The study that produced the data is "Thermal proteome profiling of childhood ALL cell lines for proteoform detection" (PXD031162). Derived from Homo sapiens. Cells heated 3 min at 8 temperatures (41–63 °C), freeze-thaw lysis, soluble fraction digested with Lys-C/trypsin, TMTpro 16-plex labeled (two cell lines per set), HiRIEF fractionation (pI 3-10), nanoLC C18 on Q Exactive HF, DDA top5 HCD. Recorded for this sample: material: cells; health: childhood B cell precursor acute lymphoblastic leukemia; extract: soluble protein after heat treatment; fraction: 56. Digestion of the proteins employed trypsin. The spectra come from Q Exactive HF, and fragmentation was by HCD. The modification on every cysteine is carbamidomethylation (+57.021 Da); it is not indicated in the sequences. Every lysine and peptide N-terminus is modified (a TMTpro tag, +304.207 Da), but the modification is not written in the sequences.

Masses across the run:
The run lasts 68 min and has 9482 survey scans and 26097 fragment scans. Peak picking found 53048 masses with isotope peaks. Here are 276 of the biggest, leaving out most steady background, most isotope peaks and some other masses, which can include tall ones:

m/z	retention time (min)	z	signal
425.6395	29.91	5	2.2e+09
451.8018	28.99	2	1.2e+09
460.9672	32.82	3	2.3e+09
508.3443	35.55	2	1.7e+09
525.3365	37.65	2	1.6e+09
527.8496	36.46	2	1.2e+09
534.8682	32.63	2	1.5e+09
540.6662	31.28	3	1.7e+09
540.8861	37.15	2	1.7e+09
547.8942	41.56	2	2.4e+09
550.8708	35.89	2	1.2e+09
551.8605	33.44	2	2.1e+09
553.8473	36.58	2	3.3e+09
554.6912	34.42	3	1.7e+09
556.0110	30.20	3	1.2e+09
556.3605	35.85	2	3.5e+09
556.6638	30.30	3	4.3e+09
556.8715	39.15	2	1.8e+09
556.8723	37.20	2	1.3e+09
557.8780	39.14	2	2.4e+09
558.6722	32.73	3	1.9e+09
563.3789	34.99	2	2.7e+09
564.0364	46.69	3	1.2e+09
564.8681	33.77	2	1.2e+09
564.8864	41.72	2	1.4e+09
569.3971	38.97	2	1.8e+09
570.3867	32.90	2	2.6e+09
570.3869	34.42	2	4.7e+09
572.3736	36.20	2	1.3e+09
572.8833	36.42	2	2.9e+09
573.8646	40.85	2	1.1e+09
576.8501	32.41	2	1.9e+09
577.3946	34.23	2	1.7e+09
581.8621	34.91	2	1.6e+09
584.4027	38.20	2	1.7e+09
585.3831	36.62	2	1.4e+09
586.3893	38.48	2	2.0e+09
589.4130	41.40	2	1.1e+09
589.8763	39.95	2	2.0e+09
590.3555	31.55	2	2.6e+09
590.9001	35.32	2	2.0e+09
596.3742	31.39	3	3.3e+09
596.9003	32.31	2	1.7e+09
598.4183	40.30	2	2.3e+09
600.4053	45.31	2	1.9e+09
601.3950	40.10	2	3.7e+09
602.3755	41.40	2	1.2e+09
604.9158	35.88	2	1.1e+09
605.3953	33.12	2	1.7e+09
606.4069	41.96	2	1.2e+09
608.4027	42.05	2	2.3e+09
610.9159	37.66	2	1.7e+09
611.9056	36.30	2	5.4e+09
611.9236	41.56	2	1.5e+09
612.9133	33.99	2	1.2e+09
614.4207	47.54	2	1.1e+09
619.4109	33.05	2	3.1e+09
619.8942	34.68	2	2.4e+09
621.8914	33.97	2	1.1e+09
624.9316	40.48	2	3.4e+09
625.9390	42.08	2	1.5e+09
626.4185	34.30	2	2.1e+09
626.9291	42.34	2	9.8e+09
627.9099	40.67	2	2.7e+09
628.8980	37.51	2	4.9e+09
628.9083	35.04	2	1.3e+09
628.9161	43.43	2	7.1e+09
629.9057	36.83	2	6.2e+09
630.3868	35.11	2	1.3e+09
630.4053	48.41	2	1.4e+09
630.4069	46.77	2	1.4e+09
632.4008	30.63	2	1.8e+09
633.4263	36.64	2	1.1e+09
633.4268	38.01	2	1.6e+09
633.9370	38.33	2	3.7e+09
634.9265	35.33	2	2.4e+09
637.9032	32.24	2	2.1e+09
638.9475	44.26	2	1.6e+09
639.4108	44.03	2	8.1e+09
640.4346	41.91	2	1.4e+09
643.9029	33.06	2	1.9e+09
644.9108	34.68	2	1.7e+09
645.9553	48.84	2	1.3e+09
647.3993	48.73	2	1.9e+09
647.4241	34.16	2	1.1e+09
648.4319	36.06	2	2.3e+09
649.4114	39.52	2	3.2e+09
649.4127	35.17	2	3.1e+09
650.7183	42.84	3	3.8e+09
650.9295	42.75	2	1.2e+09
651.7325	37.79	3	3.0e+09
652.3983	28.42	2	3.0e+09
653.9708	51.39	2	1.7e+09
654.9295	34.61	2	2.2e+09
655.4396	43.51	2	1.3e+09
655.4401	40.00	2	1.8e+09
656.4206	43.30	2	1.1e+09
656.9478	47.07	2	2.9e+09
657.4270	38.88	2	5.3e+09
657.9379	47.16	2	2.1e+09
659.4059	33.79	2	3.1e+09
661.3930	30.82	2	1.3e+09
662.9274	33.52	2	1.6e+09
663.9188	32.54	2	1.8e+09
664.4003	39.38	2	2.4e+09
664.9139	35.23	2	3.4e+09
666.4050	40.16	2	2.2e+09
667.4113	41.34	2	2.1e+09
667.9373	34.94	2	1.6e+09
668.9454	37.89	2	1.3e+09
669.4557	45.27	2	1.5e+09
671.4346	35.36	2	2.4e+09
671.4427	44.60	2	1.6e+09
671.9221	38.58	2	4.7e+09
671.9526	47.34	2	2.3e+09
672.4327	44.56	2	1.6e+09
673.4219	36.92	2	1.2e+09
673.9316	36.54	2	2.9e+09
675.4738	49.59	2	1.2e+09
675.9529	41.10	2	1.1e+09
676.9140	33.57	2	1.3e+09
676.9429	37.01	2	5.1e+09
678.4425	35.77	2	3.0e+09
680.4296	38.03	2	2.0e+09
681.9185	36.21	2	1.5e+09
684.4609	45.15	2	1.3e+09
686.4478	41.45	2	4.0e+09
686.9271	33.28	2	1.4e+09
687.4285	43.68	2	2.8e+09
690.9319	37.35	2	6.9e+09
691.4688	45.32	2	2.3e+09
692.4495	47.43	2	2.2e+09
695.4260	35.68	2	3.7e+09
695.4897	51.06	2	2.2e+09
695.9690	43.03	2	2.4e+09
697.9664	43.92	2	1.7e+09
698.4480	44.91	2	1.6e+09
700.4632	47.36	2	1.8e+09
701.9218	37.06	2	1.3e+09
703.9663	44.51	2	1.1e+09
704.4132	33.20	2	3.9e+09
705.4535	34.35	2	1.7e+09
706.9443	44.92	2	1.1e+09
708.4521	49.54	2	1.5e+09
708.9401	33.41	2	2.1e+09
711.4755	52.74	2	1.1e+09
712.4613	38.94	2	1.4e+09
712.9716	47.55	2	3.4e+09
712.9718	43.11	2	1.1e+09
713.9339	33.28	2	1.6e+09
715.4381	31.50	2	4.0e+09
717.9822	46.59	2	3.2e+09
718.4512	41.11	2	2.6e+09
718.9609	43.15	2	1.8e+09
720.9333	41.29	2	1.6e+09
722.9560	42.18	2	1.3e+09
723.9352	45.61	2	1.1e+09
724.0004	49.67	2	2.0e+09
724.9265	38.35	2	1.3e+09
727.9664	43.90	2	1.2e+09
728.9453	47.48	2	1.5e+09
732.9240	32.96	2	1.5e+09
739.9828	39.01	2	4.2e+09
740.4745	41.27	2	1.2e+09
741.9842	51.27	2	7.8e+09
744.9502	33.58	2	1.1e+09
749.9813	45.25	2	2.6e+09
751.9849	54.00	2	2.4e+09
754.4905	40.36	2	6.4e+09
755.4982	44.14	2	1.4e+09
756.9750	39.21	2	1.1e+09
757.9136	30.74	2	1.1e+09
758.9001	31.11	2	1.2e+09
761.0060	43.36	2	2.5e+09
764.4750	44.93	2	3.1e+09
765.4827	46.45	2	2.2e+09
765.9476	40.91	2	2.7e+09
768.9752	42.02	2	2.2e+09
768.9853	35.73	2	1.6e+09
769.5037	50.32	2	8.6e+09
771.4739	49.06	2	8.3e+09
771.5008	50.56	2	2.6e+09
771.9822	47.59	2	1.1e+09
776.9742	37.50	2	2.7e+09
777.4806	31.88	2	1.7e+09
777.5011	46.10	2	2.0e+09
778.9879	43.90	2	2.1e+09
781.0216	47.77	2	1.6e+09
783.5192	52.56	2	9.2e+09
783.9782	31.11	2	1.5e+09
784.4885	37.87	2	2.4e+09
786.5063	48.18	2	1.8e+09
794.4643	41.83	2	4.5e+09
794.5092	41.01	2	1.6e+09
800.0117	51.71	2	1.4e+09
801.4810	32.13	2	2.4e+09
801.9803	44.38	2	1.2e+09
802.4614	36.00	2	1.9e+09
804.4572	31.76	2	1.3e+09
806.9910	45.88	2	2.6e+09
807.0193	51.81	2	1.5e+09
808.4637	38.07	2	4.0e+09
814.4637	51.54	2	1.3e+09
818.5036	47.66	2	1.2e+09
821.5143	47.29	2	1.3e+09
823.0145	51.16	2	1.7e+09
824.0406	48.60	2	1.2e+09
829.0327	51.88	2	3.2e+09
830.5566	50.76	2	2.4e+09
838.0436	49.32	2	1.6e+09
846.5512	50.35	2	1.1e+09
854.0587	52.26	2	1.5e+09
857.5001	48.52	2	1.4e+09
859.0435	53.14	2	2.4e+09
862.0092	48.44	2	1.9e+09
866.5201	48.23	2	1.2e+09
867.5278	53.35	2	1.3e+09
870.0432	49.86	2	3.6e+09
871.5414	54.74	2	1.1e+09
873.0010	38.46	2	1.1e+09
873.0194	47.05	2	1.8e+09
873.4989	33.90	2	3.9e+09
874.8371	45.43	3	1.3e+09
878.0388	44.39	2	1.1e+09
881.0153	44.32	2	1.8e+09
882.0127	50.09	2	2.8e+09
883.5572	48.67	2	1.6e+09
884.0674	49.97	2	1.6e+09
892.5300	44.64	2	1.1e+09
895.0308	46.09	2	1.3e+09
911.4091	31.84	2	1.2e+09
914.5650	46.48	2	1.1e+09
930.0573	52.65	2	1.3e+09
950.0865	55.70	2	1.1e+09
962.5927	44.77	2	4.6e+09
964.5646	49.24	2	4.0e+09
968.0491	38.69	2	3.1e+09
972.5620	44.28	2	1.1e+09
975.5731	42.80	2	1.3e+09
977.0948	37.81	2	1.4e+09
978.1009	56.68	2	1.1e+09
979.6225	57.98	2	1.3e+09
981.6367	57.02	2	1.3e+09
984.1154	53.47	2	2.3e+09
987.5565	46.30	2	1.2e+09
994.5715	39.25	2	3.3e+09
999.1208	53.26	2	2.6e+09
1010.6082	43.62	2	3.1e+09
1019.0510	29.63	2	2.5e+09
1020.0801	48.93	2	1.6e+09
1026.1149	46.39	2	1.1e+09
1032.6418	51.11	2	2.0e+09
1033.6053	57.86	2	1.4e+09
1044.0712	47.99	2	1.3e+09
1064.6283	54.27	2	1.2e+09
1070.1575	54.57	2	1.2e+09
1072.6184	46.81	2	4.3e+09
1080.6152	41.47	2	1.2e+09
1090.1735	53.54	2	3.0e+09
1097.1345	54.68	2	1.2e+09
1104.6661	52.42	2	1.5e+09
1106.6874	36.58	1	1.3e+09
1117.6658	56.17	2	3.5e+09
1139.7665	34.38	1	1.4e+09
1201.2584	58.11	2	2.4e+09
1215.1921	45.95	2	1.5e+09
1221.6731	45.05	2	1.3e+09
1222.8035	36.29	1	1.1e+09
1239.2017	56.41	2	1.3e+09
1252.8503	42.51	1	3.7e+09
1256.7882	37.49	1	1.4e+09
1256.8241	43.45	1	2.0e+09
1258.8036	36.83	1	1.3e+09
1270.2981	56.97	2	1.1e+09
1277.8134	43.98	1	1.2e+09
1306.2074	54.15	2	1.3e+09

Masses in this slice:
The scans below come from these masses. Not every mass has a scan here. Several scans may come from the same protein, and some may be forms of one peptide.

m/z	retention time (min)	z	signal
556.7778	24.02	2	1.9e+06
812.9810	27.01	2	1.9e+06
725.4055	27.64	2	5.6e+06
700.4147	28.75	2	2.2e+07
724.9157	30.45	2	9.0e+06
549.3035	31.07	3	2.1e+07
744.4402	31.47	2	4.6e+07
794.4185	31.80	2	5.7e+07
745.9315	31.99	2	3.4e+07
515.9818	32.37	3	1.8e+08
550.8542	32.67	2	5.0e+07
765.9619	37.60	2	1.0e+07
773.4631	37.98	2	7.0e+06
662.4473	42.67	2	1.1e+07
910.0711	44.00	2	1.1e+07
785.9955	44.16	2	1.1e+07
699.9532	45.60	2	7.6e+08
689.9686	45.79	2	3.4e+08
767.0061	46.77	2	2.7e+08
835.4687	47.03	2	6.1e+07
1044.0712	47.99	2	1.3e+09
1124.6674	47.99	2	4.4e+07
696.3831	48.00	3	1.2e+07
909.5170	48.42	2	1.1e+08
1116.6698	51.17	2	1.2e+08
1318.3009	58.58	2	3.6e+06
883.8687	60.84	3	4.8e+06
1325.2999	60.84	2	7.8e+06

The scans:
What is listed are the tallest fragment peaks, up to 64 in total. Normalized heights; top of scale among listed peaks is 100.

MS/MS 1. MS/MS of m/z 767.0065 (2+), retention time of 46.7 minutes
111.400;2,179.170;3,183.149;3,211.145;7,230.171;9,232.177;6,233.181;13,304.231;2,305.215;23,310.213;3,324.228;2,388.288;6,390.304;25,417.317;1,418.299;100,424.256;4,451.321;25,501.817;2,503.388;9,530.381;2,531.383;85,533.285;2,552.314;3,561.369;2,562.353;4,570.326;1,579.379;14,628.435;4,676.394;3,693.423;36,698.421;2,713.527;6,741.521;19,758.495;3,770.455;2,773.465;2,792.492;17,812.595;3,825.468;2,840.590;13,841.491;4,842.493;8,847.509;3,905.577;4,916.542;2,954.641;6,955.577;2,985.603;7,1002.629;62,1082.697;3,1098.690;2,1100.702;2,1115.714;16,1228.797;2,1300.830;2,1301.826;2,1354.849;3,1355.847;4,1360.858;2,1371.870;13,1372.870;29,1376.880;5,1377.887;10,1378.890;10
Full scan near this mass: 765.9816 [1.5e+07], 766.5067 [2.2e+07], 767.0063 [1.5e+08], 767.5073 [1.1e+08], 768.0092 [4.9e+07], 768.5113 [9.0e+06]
Match: LLPLVNQK
Posterior probability: 0.99
Peak annotations:
int(LP-28) 183.149
int(LP) 211.145
cleaved tag 305.215
int(PLV) 310.213
int(LPL) 324.228
a1 390.304
b1 418.299
int(PLVN) 424.256
y1 451.321
y6^2+ 501.817
a2 503.388
b2 531.383
int(PLVNQ) 552.314
y2-18 561.369
y2-17 562.353
y2 579.379
b3 628.435
y3-17 676.394
y3 693.423
a4 713.527
b4 741.521
precursor-17^2+ 758.495
y4 792.492
a5 812.595
b5 840.590
y5 905.577
b6 954.641
y6-17 985.603
y6 1002.629
b7 1082.697
y7-17 1098.690
y7 1115.714

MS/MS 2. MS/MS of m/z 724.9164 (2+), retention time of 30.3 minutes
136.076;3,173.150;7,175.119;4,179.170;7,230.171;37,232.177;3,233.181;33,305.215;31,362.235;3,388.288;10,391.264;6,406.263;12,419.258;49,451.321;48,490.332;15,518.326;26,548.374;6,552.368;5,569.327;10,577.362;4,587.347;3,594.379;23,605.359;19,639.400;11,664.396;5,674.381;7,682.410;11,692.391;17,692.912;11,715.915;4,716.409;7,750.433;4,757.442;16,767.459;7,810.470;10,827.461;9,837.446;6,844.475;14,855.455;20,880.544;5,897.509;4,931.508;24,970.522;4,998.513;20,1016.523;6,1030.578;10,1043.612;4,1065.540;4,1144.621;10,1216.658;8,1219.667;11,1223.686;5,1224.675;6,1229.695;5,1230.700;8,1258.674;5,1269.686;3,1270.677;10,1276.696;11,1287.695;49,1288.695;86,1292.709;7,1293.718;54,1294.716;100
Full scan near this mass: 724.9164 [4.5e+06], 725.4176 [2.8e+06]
Match: NVSSYE[+14.0157]K
Posterior probability: 0.90
Peak annotations:
Imm-Y 136.076
cleaved tag 305.215
a1 391.264
b1 419.258
y1 451.321
a2 490.332
b2 518.326
a3 577.362
b3-18 587.347
y2 594.379
b3 605.359
a4 664.396
b4-18 674.381
b4 692.391
precursor-18^2+ 715.915
precursor-17^2+ 716.409
y3 757.442
a5 827.461
b5-18 837.446
y4 844.475
b5 855.455
y5 931.508
a6 970.522
b6 998.513
y6 1030.578

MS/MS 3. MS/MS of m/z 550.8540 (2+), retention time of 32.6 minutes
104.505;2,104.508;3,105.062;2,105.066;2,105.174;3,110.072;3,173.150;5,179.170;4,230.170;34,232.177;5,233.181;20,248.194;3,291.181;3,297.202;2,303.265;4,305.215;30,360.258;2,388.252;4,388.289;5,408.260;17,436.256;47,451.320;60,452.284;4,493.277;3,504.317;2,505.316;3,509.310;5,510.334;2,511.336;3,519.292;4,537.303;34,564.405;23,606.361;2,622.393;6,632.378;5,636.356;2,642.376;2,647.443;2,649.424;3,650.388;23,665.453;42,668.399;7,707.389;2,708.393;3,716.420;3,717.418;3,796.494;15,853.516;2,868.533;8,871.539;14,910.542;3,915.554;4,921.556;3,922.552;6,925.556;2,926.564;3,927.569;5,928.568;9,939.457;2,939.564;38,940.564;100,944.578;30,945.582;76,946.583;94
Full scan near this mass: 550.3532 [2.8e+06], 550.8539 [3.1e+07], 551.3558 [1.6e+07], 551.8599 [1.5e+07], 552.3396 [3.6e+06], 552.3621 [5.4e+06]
Match: no confident match

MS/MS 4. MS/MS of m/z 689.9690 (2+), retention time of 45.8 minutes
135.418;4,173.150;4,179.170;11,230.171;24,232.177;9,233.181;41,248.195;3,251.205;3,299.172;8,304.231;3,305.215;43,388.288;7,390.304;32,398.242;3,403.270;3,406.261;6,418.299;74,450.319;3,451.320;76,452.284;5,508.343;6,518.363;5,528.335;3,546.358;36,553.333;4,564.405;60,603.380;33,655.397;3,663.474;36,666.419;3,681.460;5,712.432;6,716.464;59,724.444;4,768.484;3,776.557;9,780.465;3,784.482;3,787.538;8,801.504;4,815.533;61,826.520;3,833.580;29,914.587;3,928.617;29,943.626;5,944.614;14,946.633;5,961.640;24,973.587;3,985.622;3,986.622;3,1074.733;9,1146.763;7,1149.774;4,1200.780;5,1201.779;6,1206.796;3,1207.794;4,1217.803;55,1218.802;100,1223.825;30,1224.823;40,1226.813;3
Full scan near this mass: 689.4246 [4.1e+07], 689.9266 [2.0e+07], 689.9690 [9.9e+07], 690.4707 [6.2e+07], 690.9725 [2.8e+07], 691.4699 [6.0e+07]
Match: LQGLVLK
Posterior probability: 0.99
Peak annotations:
int(QGL) 299.172
cleaved tag 305.215
a1 390.304
int(QGLV) 398.242
b1 418.299
y1 451.320
a2 518.363
b2 546.358
y2 564.405
b3 603.380
y3 663.474
precursor-17^2+ 681.460
b4 716.464
y4 776.557
a5 787.538
b5 815.533
y5 833.580
b6 928.617
y6-17 944.614
y6 961.640

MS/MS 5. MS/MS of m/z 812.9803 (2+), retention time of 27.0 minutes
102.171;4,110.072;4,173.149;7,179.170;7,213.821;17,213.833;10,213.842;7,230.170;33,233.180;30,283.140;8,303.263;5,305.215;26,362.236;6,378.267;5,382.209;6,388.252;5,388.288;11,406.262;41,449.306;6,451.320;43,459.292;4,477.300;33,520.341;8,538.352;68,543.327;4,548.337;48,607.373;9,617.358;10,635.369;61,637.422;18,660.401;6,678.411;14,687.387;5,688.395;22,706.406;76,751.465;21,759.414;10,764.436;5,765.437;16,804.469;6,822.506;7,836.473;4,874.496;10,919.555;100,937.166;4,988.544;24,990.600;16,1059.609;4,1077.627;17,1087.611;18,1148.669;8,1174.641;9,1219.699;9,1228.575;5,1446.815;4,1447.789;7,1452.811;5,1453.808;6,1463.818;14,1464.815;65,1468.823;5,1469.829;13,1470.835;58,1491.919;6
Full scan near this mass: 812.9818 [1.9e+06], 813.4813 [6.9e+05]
Match: TAASAPANVSK
Posterior probability: 0.99
Peak annotations:
int(PAN) 283.140
cleaved tag 305.215
a1 378.267
int(PANV) 382.209
b1 406.262
a2 449.306
y1 451.320
b2-18 459.292
b2 477.300
a3 520.341
y2 538.352
b3 548.337
a4 607.373
b4-18 617.358
b4 635.369
y3 637.422
a5 678.411
b5-18 688.395
b5 706.406
y4 751.465
precursor-17^2+ 804.469
y5 822.506
b7 874.496
y6 919.555
b8 988.544
y7 990.600
y8-18 1059.609
y8 1077.627
b9 1087.611
y9 1148.669
b10 1174.641
y10 1219.699

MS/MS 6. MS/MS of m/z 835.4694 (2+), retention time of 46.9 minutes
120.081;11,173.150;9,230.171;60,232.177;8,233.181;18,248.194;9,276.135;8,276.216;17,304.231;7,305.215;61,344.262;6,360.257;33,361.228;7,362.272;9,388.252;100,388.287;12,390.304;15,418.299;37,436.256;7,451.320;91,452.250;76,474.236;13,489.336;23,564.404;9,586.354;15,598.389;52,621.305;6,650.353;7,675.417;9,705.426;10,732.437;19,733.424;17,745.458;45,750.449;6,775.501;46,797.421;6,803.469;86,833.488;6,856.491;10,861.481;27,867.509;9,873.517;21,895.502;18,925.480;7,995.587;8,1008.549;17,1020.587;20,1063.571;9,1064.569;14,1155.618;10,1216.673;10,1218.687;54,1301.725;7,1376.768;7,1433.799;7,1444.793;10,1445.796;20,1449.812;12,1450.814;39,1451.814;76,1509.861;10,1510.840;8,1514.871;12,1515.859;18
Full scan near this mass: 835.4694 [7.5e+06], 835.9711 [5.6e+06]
Match: M[+15.9949]PTFQFFK
Posterior probability: 0.99
Peak annotations:
Imm-F 120.081
cleaved tag 305.215
y1 451.320
b1 452.250
int(PTFQ) 474.236
b3-64 586.354
y2 598.389
int(PTFQF) 621.305
b3 650.353
b4-64 733.424
y3 745.458
b4 797.421
precursor-64^2+ 803.469
y4-17 856.491
b5-64 861.481
y4 873.517
b5 925.480
b6-64 1008.549
y5 1020.587
b7-64 1155.618
y7 1218.687

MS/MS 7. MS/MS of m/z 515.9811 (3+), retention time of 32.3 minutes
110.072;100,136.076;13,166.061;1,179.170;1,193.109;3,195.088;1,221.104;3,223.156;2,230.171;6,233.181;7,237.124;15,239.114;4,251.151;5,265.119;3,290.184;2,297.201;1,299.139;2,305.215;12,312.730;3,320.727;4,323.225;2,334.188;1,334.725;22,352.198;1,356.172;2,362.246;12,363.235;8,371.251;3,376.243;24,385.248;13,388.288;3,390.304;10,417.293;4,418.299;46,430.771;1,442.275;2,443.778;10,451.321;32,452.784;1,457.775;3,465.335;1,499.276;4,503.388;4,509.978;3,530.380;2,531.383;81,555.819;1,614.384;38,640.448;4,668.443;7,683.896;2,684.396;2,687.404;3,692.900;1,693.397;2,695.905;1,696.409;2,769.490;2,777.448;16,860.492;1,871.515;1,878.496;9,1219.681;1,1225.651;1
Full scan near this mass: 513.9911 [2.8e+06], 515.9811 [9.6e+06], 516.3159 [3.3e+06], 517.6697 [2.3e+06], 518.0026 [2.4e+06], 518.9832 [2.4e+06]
Match: ILHTYYK
Posterior probability: 0.99
Peak annotations:
Imm-H 110.072
Imm-Y 136.076
int(HT-18) 221.104
int(LH-28) 223.156
int(TY-28) 237.124
int(HT) 239.114
int(LH) 251.151
int(TY) 265.119
cleaved tag 305.215
int(LHT-18) 334.188
b3^2+ 334.725
int(LHT) 352.198
b4-18^2+ 376.243
b4^2+ 385.248
a1 390.304
b1 418.299
y1 451.321
b5-18^2+ 457.775
y5-18^2+ 499.276
a2 503.388
precursor-18^3+ 509.978
b2 531.383
y6-18^2+ 555.819
y2 614.384
a3 640.448
b3 668.443
b4 769.490
y3 777.448
y4-18 860.492
y4 878.496

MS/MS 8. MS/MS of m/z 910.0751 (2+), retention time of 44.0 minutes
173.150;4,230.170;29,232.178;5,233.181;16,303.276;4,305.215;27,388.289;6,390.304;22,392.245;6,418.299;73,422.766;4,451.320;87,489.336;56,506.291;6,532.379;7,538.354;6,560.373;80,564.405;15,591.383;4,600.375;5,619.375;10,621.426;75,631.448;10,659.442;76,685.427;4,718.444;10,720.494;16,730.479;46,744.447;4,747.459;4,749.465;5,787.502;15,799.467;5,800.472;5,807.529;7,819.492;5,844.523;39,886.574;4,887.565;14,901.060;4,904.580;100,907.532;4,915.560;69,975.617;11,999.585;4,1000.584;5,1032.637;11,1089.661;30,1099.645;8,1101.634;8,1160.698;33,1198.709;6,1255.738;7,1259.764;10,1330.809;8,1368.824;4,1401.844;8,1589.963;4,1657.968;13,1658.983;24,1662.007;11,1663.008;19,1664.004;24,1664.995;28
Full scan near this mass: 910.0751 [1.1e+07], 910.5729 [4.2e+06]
Match: LAAVAGGAPSVGIK
Posterior probability: 0.90
Peak annotations:
cleaved tag 305.215
a1 390.304
b1 418.299
y1 451.320
b2 489.336
a3 532.379
b3 560.373
y2 564.405
y3 621.426
a4 631.448
b4 659.442
y4 720.494
b5 730.479
b6 787.502
y5 807.529
b7 844.523
y6-18 886.574
a8 887.565
precursor-18^2+ 901.060
y6 904.580
b8 915.560
y7 975.617
y8 1032.637
y9 1089.661
b10 1099.645
y10 1160.698
b11 1198.709
b12 1255.738
y11 1259.764
y12 1330.809
b13 1368.824
y13 1401.844

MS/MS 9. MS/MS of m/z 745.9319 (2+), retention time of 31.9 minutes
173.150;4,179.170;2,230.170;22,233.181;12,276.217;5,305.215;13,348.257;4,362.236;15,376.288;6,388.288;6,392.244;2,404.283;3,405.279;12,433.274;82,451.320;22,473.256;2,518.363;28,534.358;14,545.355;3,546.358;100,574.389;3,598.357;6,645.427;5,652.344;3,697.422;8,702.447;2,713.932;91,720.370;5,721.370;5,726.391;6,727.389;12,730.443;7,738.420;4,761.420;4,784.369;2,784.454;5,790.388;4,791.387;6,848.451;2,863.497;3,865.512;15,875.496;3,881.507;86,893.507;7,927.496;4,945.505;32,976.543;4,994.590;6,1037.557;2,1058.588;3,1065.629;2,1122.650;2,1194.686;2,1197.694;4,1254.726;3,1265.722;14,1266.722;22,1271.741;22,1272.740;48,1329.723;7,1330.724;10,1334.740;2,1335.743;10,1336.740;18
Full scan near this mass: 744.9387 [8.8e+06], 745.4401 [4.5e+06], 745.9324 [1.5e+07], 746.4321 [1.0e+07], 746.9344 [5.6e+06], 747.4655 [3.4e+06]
Match: GAIPSYM[+15.9949]K
Posterior probability: 0.99
Peak annotations:
cleaved tag 305.215
b1 362.236
a2 405.279
b2 433.274
y1 451.320
y5^2+ 473.256
a3 518.363
y2-64 534.358
b3 546.358
y2 598.357
y3-64 697.422
a5 702.447
precursor-64^2+ 713.932
b5 730.443
y3 761.420
y4-64 784.454
y4 848.451
a6 865.512
b6-18 875.496
y5-64 881.507
b6 893.507
y5-18 927.496
y5 945.505
b7-64 976.543
y6-64 994.590
y6 1058.588
y7-64 1065.629

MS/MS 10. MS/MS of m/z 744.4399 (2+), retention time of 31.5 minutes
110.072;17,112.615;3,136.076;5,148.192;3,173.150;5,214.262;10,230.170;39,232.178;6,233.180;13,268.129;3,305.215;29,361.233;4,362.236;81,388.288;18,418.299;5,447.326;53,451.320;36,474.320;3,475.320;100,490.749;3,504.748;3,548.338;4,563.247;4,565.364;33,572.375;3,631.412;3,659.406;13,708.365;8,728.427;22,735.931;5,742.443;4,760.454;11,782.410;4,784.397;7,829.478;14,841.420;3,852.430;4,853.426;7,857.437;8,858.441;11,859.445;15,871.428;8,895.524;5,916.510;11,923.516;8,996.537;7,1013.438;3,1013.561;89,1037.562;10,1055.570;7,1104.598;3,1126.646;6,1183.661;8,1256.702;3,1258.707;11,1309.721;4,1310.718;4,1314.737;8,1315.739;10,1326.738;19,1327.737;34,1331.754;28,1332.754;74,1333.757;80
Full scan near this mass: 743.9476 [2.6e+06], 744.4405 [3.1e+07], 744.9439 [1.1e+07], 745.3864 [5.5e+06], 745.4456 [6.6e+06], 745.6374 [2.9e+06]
Match: GLPSTYNK
Posterior probability: 0.99
Peak annotations:
Imm-Y 136.076
cleaved tag 305.215
b1 362.236
a2 447.326
y1 451.320
b2 475.320
y2-17 548.338
int(PSTYN) 563.247
y2 565.364
b3 572.375
a4 631.412
b4 659.406
y3 728.427
precursor-17^2+ 735.931
b5-18 742.443
b5 760.454
y4 829.478
a6 895.524
y5 916.510
b6 923.516
y6-17 996.537
y6 1013.561
b7 1037.562
y7 1126.646

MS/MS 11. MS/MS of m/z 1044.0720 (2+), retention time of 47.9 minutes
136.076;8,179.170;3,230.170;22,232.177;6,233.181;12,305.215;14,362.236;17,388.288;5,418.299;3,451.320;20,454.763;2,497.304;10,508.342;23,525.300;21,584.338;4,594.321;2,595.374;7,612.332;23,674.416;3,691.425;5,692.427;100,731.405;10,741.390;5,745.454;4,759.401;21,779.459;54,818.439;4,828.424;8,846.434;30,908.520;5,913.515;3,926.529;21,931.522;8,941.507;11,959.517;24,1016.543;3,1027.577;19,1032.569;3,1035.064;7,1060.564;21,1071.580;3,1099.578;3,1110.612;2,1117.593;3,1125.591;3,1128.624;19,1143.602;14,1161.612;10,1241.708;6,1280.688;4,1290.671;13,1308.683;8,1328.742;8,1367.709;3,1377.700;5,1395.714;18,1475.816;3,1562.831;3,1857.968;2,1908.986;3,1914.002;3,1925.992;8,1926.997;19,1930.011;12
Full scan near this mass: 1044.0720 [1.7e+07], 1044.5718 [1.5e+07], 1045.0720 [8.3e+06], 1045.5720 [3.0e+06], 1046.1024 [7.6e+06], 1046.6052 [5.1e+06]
Match: GYSFSLTTFSPSGK
Posterior probability: 0.99
Peak annotations:
Imm-Y 136.076
cleaved tag 305.215
b1 362.236
y1 451.320
a2 497.304
y2 508.342
b2 525.300
a3 584.338
b3-18 594.321
y3 595.374
b3 612.332
y4-18 674.416
y4 692.427
a4 731.405
b4-18 741.390
b4 759.401
y5 779.459
a5 818.439
b5-18 828.424
b5 846.434
y6-18 908.520
y6 926.529
a6 931.522
b6-18 941.507
b6 959.517
y7 1027.577
a7 1032.569
precursor-18^2+ 1035.064
b7 1060.564
y8-18 1110.612
y8 1128.624
b8-18 1143.602
b8 1161.612
y9 1241.708
a9 1280.688
b9-18 1290.671
b9 1308.683
y10 1328.742
b10-18 1377.700
b10 1395.714
y11 1475.816
y12 1562.831

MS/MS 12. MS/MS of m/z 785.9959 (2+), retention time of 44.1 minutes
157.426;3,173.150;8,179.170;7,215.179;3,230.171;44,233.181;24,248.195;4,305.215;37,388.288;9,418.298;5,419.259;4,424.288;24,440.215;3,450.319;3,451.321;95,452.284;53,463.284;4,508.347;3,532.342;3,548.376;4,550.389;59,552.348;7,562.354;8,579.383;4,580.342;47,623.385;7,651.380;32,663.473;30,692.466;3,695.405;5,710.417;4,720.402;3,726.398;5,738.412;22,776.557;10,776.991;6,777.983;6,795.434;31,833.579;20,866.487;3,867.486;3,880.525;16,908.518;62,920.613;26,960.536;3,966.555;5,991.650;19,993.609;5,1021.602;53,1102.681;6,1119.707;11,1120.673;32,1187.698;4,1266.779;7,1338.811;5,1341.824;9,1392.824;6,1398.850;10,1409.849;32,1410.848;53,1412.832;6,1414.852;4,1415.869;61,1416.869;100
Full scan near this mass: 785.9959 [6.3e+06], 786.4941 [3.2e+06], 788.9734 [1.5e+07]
Match: FQASGLIVK
Posterior probability: 0.99
Peak annotations:
cleaved tag 305.215
a1 424.288
y1 451.321
b1 452.284
y2 550.389
a2 552.348
b2 580.342
a3 623.385
b3 651.380
y3 663.473
a4 710.417
b4-18 720.402
b4 738.412
y4 776.557
precursor-18^2+ 776.991
b5 795.434
y5 833.579
a6 880.525
b6 908.518
y6 920.613
y7 991.650
a7 993.609
b7 1021.602
y8-17 1102.681
y8 1119.707
b8 1120.673

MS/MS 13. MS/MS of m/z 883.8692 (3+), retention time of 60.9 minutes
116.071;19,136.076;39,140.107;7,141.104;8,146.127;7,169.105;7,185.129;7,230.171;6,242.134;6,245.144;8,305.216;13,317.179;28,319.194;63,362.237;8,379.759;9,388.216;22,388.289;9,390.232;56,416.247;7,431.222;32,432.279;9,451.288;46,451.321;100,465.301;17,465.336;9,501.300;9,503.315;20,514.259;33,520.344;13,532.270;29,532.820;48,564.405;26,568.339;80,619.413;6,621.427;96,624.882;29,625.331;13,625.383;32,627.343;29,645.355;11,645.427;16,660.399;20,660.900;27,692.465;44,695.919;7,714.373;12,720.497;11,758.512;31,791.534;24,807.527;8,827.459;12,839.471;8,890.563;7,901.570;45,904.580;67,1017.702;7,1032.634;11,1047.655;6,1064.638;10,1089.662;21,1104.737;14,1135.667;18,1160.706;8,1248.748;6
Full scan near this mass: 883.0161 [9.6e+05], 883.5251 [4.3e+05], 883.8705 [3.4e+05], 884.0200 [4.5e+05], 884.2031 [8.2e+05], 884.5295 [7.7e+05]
Compared with scan 8, this peptide measures about 830.45 Da heavier. Shared peaks include scan 8's y2, y3, y4, y5, y6, y8, y9 and y10. Shifted by that mass: scan 8's b1 to 1248.748 (b8 here).
Match: LVQIE[+14.0157]YALAAVAGGAPSVGIK
Posterior probability: 0.90
Peak annotations:
Imm-Y 136.076
cleaved tag 305.216
y1 451.321
y2 564.405
y3 621.427
b3 645.427
y4 720.497
b4 758.512
y5 807.527
b5 901.570
y6 904.580
y8 1032.634
b6 1064.638
y9 1089.662
b7 1135.667
y10 1160.706
b8 1248.748

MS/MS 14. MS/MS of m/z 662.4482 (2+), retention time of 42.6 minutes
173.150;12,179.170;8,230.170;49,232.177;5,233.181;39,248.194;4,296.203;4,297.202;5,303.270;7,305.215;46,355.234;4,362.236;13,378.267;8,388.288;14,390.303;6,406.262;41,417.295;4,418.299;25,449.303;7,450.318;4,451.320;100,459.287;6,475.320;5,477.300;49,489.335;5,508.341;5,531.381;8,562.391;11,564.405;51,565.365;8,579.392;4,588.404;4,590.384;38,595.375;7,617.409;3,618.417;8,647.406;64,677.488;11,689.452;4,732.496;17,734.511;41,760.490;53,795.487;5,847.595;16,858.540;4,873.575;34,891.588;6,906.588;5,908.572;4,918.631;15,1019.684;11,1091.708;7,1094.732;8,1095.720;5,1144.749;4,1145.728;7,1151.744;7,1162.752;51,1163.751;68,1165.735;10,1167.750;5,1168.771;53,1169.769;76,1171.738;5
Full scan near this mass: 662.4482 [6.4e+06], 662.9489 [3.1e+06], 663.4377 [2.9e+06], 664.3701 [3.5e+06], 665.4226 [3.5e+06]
Match: TALGILK
Posterior probability: 0.99
Peak annotations:
cleaved tag 305.215
int(ALGI) 355.234
a1 378.267
b1 406.262
a2 449.303
y1 451.320
b2-18 459.287
b2 477.300
a3 562.391
y2 564.405
b3 590.384
b4 647.406
y3 677.488
a5 732.496
y4 734.511
b5 760.490
y5 847.595
b6 873.575
y6 918.631

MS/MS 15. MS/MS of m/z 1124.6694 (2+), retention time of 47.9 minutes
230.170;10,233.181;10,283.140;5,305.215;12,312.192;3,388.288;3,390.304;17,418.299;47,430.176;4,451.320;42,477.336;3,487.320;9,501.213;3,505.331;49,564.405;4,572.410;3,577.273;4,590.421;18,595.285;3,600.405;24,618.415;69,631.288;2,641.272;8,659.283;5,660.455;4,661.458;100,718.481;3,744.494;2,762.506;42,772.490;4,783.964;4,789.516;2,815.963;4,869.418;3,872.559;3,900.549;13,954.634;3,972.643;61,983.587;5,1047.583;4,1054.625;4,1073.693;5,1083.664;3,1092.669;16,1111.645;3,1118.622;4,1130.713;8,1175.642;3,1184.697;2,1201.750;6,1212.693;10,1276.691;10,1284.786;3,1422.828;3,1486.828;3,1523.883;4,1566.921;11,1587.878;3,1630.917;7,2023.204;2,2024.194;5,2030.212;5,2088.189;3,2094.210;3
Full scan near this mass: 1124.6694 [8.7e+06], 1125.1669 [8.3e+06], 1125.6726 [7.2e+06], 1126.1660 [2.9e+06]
Match: ISLPGQM[+15.9949]AGTPITPLK
Posterior probability: 0.99
Peak annotations:
int(PGQ) 283.140
cleaved tag 305.215
int(TPI) 312.192
a1 390.304
b1 418.299
int(PGQM[+15.9949]) 430.176
y1 451.320
a2 477.336
b2-18 487.320
int(PGQM[+15.9949]A) 501.213
b2 505.331
y2 564.405
a3 590.421
b3-18 600.405
b3 618.415
y3 661.458
y4-18 744.494
y4 762.506
b5 772.490
y13-64^2+ 783.964
y13^2+ 815.963
a6 872.559
b6 900.549
y6-18 954.634
y6 972.643
b7-64 983.587
b7 1047.583
b8-64 1054.625
y7 1073.693
precursor-64^2+ 1092.669
b9-64 1111.645
b8 1118.622
y8 1130.713
b9 1175.642
y9 1201.750
b10-64 1212.693
b10 1276.691
y10-64 1284.786
b12-64 1422.828
b12 1486.828
b13-64 1523.883
y13-64 1566.921
b13 1587.878
y13 1630.917

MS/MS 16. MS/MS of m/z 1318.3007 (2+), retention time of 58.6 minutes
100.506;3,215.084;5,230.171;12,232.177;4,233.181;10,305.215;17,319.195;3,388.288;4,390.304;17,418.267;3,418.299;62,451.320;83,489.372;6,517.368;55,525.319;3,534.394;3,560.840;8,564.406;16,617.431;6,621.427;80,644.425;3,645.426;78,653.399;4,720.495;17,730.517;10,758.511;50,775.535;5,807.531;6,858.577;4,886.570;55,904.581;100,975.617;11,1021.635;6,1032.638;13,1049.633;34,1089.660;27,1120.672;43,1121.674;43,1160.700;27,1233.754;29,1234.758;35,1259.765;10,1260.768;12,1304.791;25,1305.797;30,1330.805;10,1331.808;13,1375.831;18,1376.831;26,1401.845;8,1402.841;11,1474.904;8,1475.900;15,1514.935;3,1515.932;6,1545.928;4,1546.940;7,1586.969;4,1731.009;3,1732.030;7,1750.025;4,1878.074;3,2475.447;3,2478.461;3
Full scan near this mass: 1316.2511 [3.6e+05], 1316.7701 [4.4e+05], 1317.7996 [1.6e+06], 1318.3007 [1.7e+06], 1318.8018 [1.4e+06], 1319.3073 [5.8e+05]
Relative to scan 13, the neutral mass is about 14.00 Da lighter. Recurring here: that scan's y2, y3, y4, y5, y6, y8, y9 and y10.
Match: LVQIEYALAAVAGGAPSVGIK
Posterior probability: 0.90
Peak annotations:
cleaved tag 305.215
a1 390.304
b1 418.299
y1 451.320
a2 489.372
b2 517.368
y2 564.406
a3 617.431
y3 621.427
b3 645.426
y4 720.495
a4 730.517
b4 758.511
y5 807.531
y6-18 886.570
y6 904.581
y7 975.617
y8 1032.638
y9 1089.660
y10 1160.700
y11 1259.765
y11 isotope 1260.768
y12 1330.805
y12 isotope 1331.808
y13 1401.845
y13 isotope 1402.841
y14 1514.935
y16-18 1731.009
y17 1878.074

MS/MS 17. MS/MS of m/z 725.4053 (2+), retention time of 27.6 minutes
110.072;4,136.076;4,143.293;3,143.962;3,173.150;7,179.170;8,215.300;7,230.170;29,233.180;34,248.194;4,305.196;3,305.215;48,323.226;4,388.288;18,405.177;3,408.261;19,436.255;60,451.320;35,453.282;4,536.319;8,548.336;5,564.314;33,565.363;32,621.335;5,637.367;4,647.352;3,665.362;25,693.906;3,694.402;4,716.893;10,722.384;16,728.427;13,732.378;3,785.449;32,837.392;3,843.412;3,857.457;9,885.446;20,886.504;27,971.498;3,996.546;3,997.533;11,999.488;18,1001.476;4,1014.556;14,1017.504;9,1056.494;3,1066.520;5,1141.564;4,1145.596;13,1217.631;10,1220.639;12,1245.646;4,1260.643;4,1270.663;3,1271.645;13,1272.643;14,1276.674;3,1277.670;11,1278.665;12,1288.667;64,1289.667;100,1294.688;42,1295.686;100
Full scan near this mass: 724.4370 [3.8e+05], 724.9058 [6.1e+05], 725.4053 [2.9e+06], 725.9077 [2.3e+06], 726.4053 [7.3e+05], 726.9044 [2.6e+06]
Match: MQTGYNK
Posterior probability: 0.99
Peak annotations:
Imm-Y 136.076
cleaved tag 305.215
a1 408.261
b1 436.255
y1 451.320
a2 536.319
y2-17 548.336
b2 564.314
y2 565.363
a3 637.367
b3-18 647.352
b3 665.362
precursor-17^2+ 716.893
b4 722.384
y3 728.427
y4 785.449
a5 857.457
b5 885.446
y5 886.504
a6 971.498
y6-18 996.546
y6-17 997.533
b6 999.488
y6 1014.556

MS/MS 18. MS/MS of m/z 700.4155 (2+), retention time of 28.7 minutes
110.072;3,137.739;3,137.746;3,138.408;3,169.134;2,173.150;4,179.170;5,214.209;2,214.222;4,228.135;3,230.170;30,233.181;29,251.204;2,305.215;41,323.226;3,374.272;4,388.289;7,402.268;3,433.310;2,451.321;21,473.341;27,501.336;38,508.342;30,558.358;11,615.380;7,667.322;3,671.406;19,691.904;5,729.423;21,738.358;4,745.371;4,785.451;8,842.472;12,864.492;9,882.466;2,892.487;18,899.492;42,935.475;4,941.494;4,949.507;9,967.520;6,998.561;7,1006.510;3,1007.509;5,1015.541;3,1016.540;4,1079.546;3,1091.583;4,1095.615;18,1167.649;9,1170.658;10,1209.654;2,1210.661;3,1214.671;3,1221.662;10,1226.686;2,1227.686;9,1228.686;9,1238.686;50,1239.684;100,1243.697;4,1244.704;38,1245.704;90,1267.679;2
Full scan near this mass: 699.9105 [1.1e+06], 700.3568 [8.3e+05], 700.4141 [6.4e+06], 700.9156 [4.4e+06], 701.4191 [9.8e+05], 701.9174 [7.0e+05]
Match: PVGGNYGK
Posterior probability: 0.99
Peak annotations:
cleaved tag 305.215
a1 374.272
b1 402.268
y1-18 433.310
y1 451.321
a2 473.341
b2 501.336
y2 508.342
b3 558.358
b4 615.380
y3 671.406
precursor-17^2+ 691.904
b5 729.423
y4 785.451
y5 842.472
a6 864.492
y6-17 882.466
b6 892.487
y6 899.492
b7 949.507
y7 998.561

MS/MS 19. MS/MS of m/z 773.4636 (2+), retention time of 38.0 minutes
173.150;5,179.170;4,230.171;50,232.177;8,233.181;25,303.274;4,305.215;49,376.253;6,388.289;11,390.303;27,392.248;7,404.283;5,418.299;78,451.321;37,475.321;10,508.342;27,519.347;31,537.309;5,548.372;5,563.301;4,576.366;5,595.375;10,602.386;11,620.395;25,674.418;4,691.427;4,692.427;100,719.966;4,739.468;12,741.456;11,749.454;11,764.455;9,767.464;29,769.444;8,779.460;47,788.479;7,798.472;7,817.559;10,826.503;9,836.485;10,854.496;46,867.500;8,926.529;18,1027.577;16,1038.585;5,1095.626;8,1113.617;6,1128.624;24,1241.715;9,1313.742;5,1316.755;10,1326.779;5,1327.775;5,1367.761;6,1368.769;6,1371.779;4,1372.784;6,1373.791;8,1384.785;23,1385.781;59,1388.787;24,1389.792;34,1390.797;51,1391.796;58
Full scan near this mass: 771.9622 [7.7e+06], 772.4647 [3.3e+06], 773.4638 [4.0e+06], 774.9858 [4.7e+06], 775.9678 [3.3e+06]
Against scan 11, this peptide measures about 541.22 Da lighter. The peaks in common include that scan's y1, y2, y3, y4, y5, y6, y7 and y8. Shifted by that mass: scan 11's b6 to 418.299 (b1 here), b7 to 519.347 (b2 here), b8 to 620.395 (b3 here), b9 to 767.464 (b4 here), b10 to 854.496 (b5 here).
Match: LTTFSPSGK
Posterior probability: 0.99
Peak annotations:
cleaved tag 305.215
a1 390.303
b1 418.299
y1 451.321
y2 508.342
b2 519.347
y3 595.375
b3-18 602.386
b3 620.395
y4-18 674.418
y4 692.427
a4 739.468
b4-18 749.454
precursor-18^2+ 764.455
b4 767.464
y5 779.460
a5 826.503
b5-18 836.485
b5 854.496
y6 926.529
y7 1027.577
b7 1038.585
y8 1128.624

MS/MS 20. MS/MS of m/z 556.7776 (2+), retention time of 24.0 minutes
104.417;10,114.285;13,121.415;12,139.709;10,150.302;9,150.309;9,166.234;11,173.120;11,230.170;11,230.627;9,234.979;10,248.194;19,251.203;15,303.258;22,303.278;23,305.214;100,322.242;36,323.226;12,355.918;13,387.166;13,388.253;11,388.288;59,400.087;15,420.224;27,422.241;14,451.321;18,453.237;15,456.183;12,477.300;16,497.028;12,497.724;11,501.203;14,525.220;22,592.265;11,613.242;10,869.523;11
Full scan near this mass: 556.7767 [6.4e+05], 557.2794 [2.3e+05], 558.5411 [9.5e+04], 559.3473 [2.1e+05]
Match: none found

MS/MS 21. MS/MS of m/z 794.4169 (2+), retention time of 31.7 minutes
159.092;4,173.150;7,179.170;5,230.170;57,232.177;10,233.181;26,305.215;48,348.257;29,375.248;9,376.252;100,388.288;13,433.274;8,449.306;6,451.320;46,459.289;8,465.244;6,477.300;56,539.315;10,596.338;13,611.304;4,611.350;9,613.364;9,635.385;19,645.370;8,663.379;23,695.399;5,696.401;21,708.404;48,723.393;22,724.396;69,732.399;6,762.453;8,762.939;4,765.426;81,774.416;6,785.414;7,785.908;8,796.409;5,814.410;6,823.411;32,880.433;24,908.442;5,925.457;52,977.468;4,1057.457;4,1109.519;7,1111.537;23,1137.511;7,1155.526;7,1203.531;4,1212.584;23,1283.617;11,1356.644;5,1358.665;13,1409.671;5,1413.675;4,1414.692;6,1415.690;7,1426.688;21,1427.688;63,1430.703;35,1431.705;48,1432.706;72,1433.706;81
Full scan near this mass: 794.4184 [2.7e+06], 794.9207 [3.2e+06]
Match: ATWCGPCK
Posterior probability: 0.99
Peak annotations:
Imm-W 159.092
cleaved tag 305.215
a1 348.257
b1 376.252
a2 449.306
y1 451.320
b2-18 459.289
b2 477.300
y2 611.350
a3 635.385
b3-18 645.370
b3 663.379
y3 708.404
y4 765.426
precursor-18^2+ 785.414
precursor-17^2+ 785.908
b4 823.411
b5 880.433
y5 925.457
a7 1109.519
y6 1111.537
b7 1137.511
y7 1212.584

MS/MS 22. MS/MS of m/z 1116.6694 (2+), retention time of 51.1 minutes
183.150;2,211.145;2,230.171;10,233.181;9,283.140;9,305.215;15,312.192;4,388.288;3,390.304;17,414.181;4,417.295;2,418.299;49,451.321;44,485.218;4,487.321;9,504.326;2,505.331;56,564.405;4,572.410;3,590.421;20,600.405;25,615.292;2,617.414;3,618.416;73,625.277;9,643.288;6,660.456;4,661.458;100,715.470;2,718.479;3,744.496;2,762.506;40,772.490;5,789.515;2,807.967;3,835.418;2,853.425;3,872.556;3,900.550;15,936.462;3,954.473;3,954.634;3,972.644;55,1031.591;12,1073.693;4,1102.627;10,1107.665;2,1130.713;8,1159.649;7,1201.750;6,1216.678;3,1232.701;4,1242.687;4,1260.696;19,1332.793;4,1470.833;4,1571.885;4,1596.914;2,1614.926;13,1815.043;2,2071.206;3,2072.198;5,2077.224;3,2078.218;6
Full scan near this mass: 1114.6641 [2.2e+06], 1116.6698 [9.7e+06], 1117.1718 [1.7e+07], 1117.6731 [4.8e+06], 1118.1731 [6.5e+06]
Relative to scan 15, this peptide measures about 16.00 Da lighter. Recurring here: scan 15's y1, y2, y3, y4, y6, y7, y8 and y9. Moved by the same mass: scan 15's b7 to 1031.591, b8 to 1102.627, b9 to 1159.649, b10 to 1260.696, b12 to 1470.833.
Match: ISLPGQMAGTPITPLK
Posterior probability: 0.99
Peak annotations:
int(LP-28) 183.150
int(LP) 211.145
int(PGQ) 283.140
cleaved tag 305.215
int(TPI) 312.192
a1 390.304
int(PGQM) 414.181
b1 418.299
y1 451.321
int(PGQMA) 485.218
b2-18 487.321
b2 505.331
y2 564.405
a3 590.421
b3-18 600.405
b3 618.416
y3 661.458
b4 715.470
y4-18 744.496
y4 762.506
b5 772.490
y13^2+ 807.967
a6 872.556
b6 900.550
y6-18 954.634
y6 972.644
b7 1031.591
y7 1073.693
b8 1102.627
precursor-18^2+ 1107.665
y8 1130.713
b9 1159.649
y9 1201.750
a10 1232.701
b10-18 1242.687
b10 1260.696
y10 1332.793
b12 1470.833
b13 1571.885
y13-18 1596.914
y13 1614.926
y15 1815.043

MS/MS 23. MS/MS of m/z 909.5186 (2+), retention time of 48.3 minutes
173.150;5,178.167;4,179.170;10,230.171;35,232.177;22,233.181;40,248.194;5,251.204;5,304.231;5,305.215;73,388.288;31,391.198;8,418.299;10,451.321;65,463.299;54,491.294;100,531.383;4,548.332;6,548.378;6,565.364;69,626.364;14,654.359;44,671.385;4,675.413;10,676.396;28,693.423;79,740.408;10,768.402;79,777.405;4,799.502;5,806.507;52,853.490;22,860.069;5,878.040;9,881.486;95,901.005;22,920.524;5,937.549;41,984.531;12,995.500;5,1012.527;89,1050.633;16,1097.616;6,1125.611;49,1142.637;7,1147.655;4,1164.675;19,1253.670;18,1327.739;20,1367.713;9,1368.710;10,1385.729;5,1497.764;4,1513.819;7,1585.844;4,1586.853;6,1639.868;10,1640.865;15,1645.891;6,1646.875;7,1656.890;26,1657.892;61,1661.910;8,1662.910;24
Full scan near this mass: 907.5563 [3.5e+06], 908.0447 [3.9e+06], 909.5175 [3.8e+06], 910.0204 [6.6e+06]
Match: WYNLMIQNK
Posterior probability: 0.99
Peak annotations:
cleaved tag 305.215
int(YNL) 391.198
y1 451.321
a1 463.299
b1 491.294
y2-17 548.332
y2 565.364
a2 626.364
b2 654.359
y3-18 675.413
y3-17 676.396
y3 693.423
a3 740.408
b3 768.402
y4 806.507
a4 853.490
b4 881.486
precursor-17^2+ 901.005
y5-17 920.524
y5 937.549
a5 984.531
b5-17 995.500
b5 1012.527
y6 1050.633
a6 1097.616
b6 1125.611
y7-17 1147.655
y7 1164.675
b7 1253.670
y8 1327.739
b8 1367.713
b8 isotope 1368.710

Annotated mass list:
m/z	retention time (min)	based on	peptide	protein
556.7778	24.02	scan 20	unknown	-
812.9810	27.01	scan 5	TAASAPANVSK	REPS1
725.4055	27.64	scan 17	MQTGYNK	STK38 (or a close relative)
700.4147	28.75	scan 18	PVGGNYGK	EIF3CL (or a close relative)
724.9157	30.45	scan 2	NVSSYE[+14.0157]K	PACSIN2
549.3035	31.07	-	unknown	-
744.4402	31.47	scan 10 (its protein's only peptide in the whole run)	GLPSTYNK	ASL (rests on one peptide)
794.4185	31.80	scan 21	ATWCGPCK	TXN
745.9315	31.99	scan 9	GAIPSYM[+15.9949]K	STK38
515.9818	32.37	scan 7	ILHTYYK	EIF3CL (or a close relative)
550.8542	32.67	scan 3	unknown	-
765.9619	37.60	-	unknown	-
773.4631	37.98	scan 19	LTTFSPSGK	PSMA2
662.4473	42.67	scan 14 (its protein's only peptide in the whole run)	TALGILK	TBC1D14 (rests on one peptide)
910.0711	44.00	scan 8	LAAVAGGAPSVGIK	PSMA2
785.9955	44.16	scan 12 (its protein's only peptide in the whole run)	FQASGLIVK	ASCC1 (or a close relative) (rests on one peptide)
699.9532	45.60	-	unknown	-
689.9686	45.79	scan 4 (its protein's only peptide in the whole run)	LQGLVLK	NEK9 (rests on one peptide)
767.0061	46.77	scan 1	LLPLVNQK	C11orf54
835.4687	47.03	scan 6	M[+15.9949]PTFQFFK	TXN
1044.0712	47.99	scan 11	GYSFSLTTFSPSGK	PSMA2
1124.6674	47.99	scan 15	ISLPGQM[+15.9949]AGTPITPLK	GORASP2
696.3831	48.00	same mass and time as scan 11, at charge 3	GYSFSLTTFSPSGK	PSMA2
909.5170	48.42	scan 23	WYNLMIQNK	ALDH5A1
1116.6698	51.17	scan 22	ISLPGQMAGTPITPLK	GORASP2
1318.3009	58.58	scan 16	LVQIEYALAAVAGGAPSVGIK	PSMA2
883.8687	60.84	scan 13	LVQIE[+14.0157]YALAAVAGGAPSVGIK	PSMA2
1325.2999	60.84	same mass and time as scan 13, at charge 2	LVQIE[+14.0157]YALAAVAGGAPSVGIK	PSMA2

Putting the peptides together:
- Scans 6 and 21: 2 peptides of Thioredoxin (TXN, P10599). These scans cover residues 29-36 and 74-81 of its 105 residues.
- Scans 7 and 18: 2 peptides of Eukaryotic translation initiation factor 3 subunit C-like protein (EIF3CL, B5ME19). These scans cover residues 26-33 and 508-514 of its 914 residues. Each could also come from a close relative.
- Scans 8, 11, 13, 16 and 19: 4 peptides of Proteasome subunit alpha type-2 (PSMA2, P25787). These scans cover residues 5-39 of its 234 residues.
- Scans 9 and 17: 2 peptides of Serine/threonine-protein kinase 38 (STK38, Q15208). These scans cover residues 295-301 and 455-462 of its 465 residues. 1 of the peptides could also come from a close relative.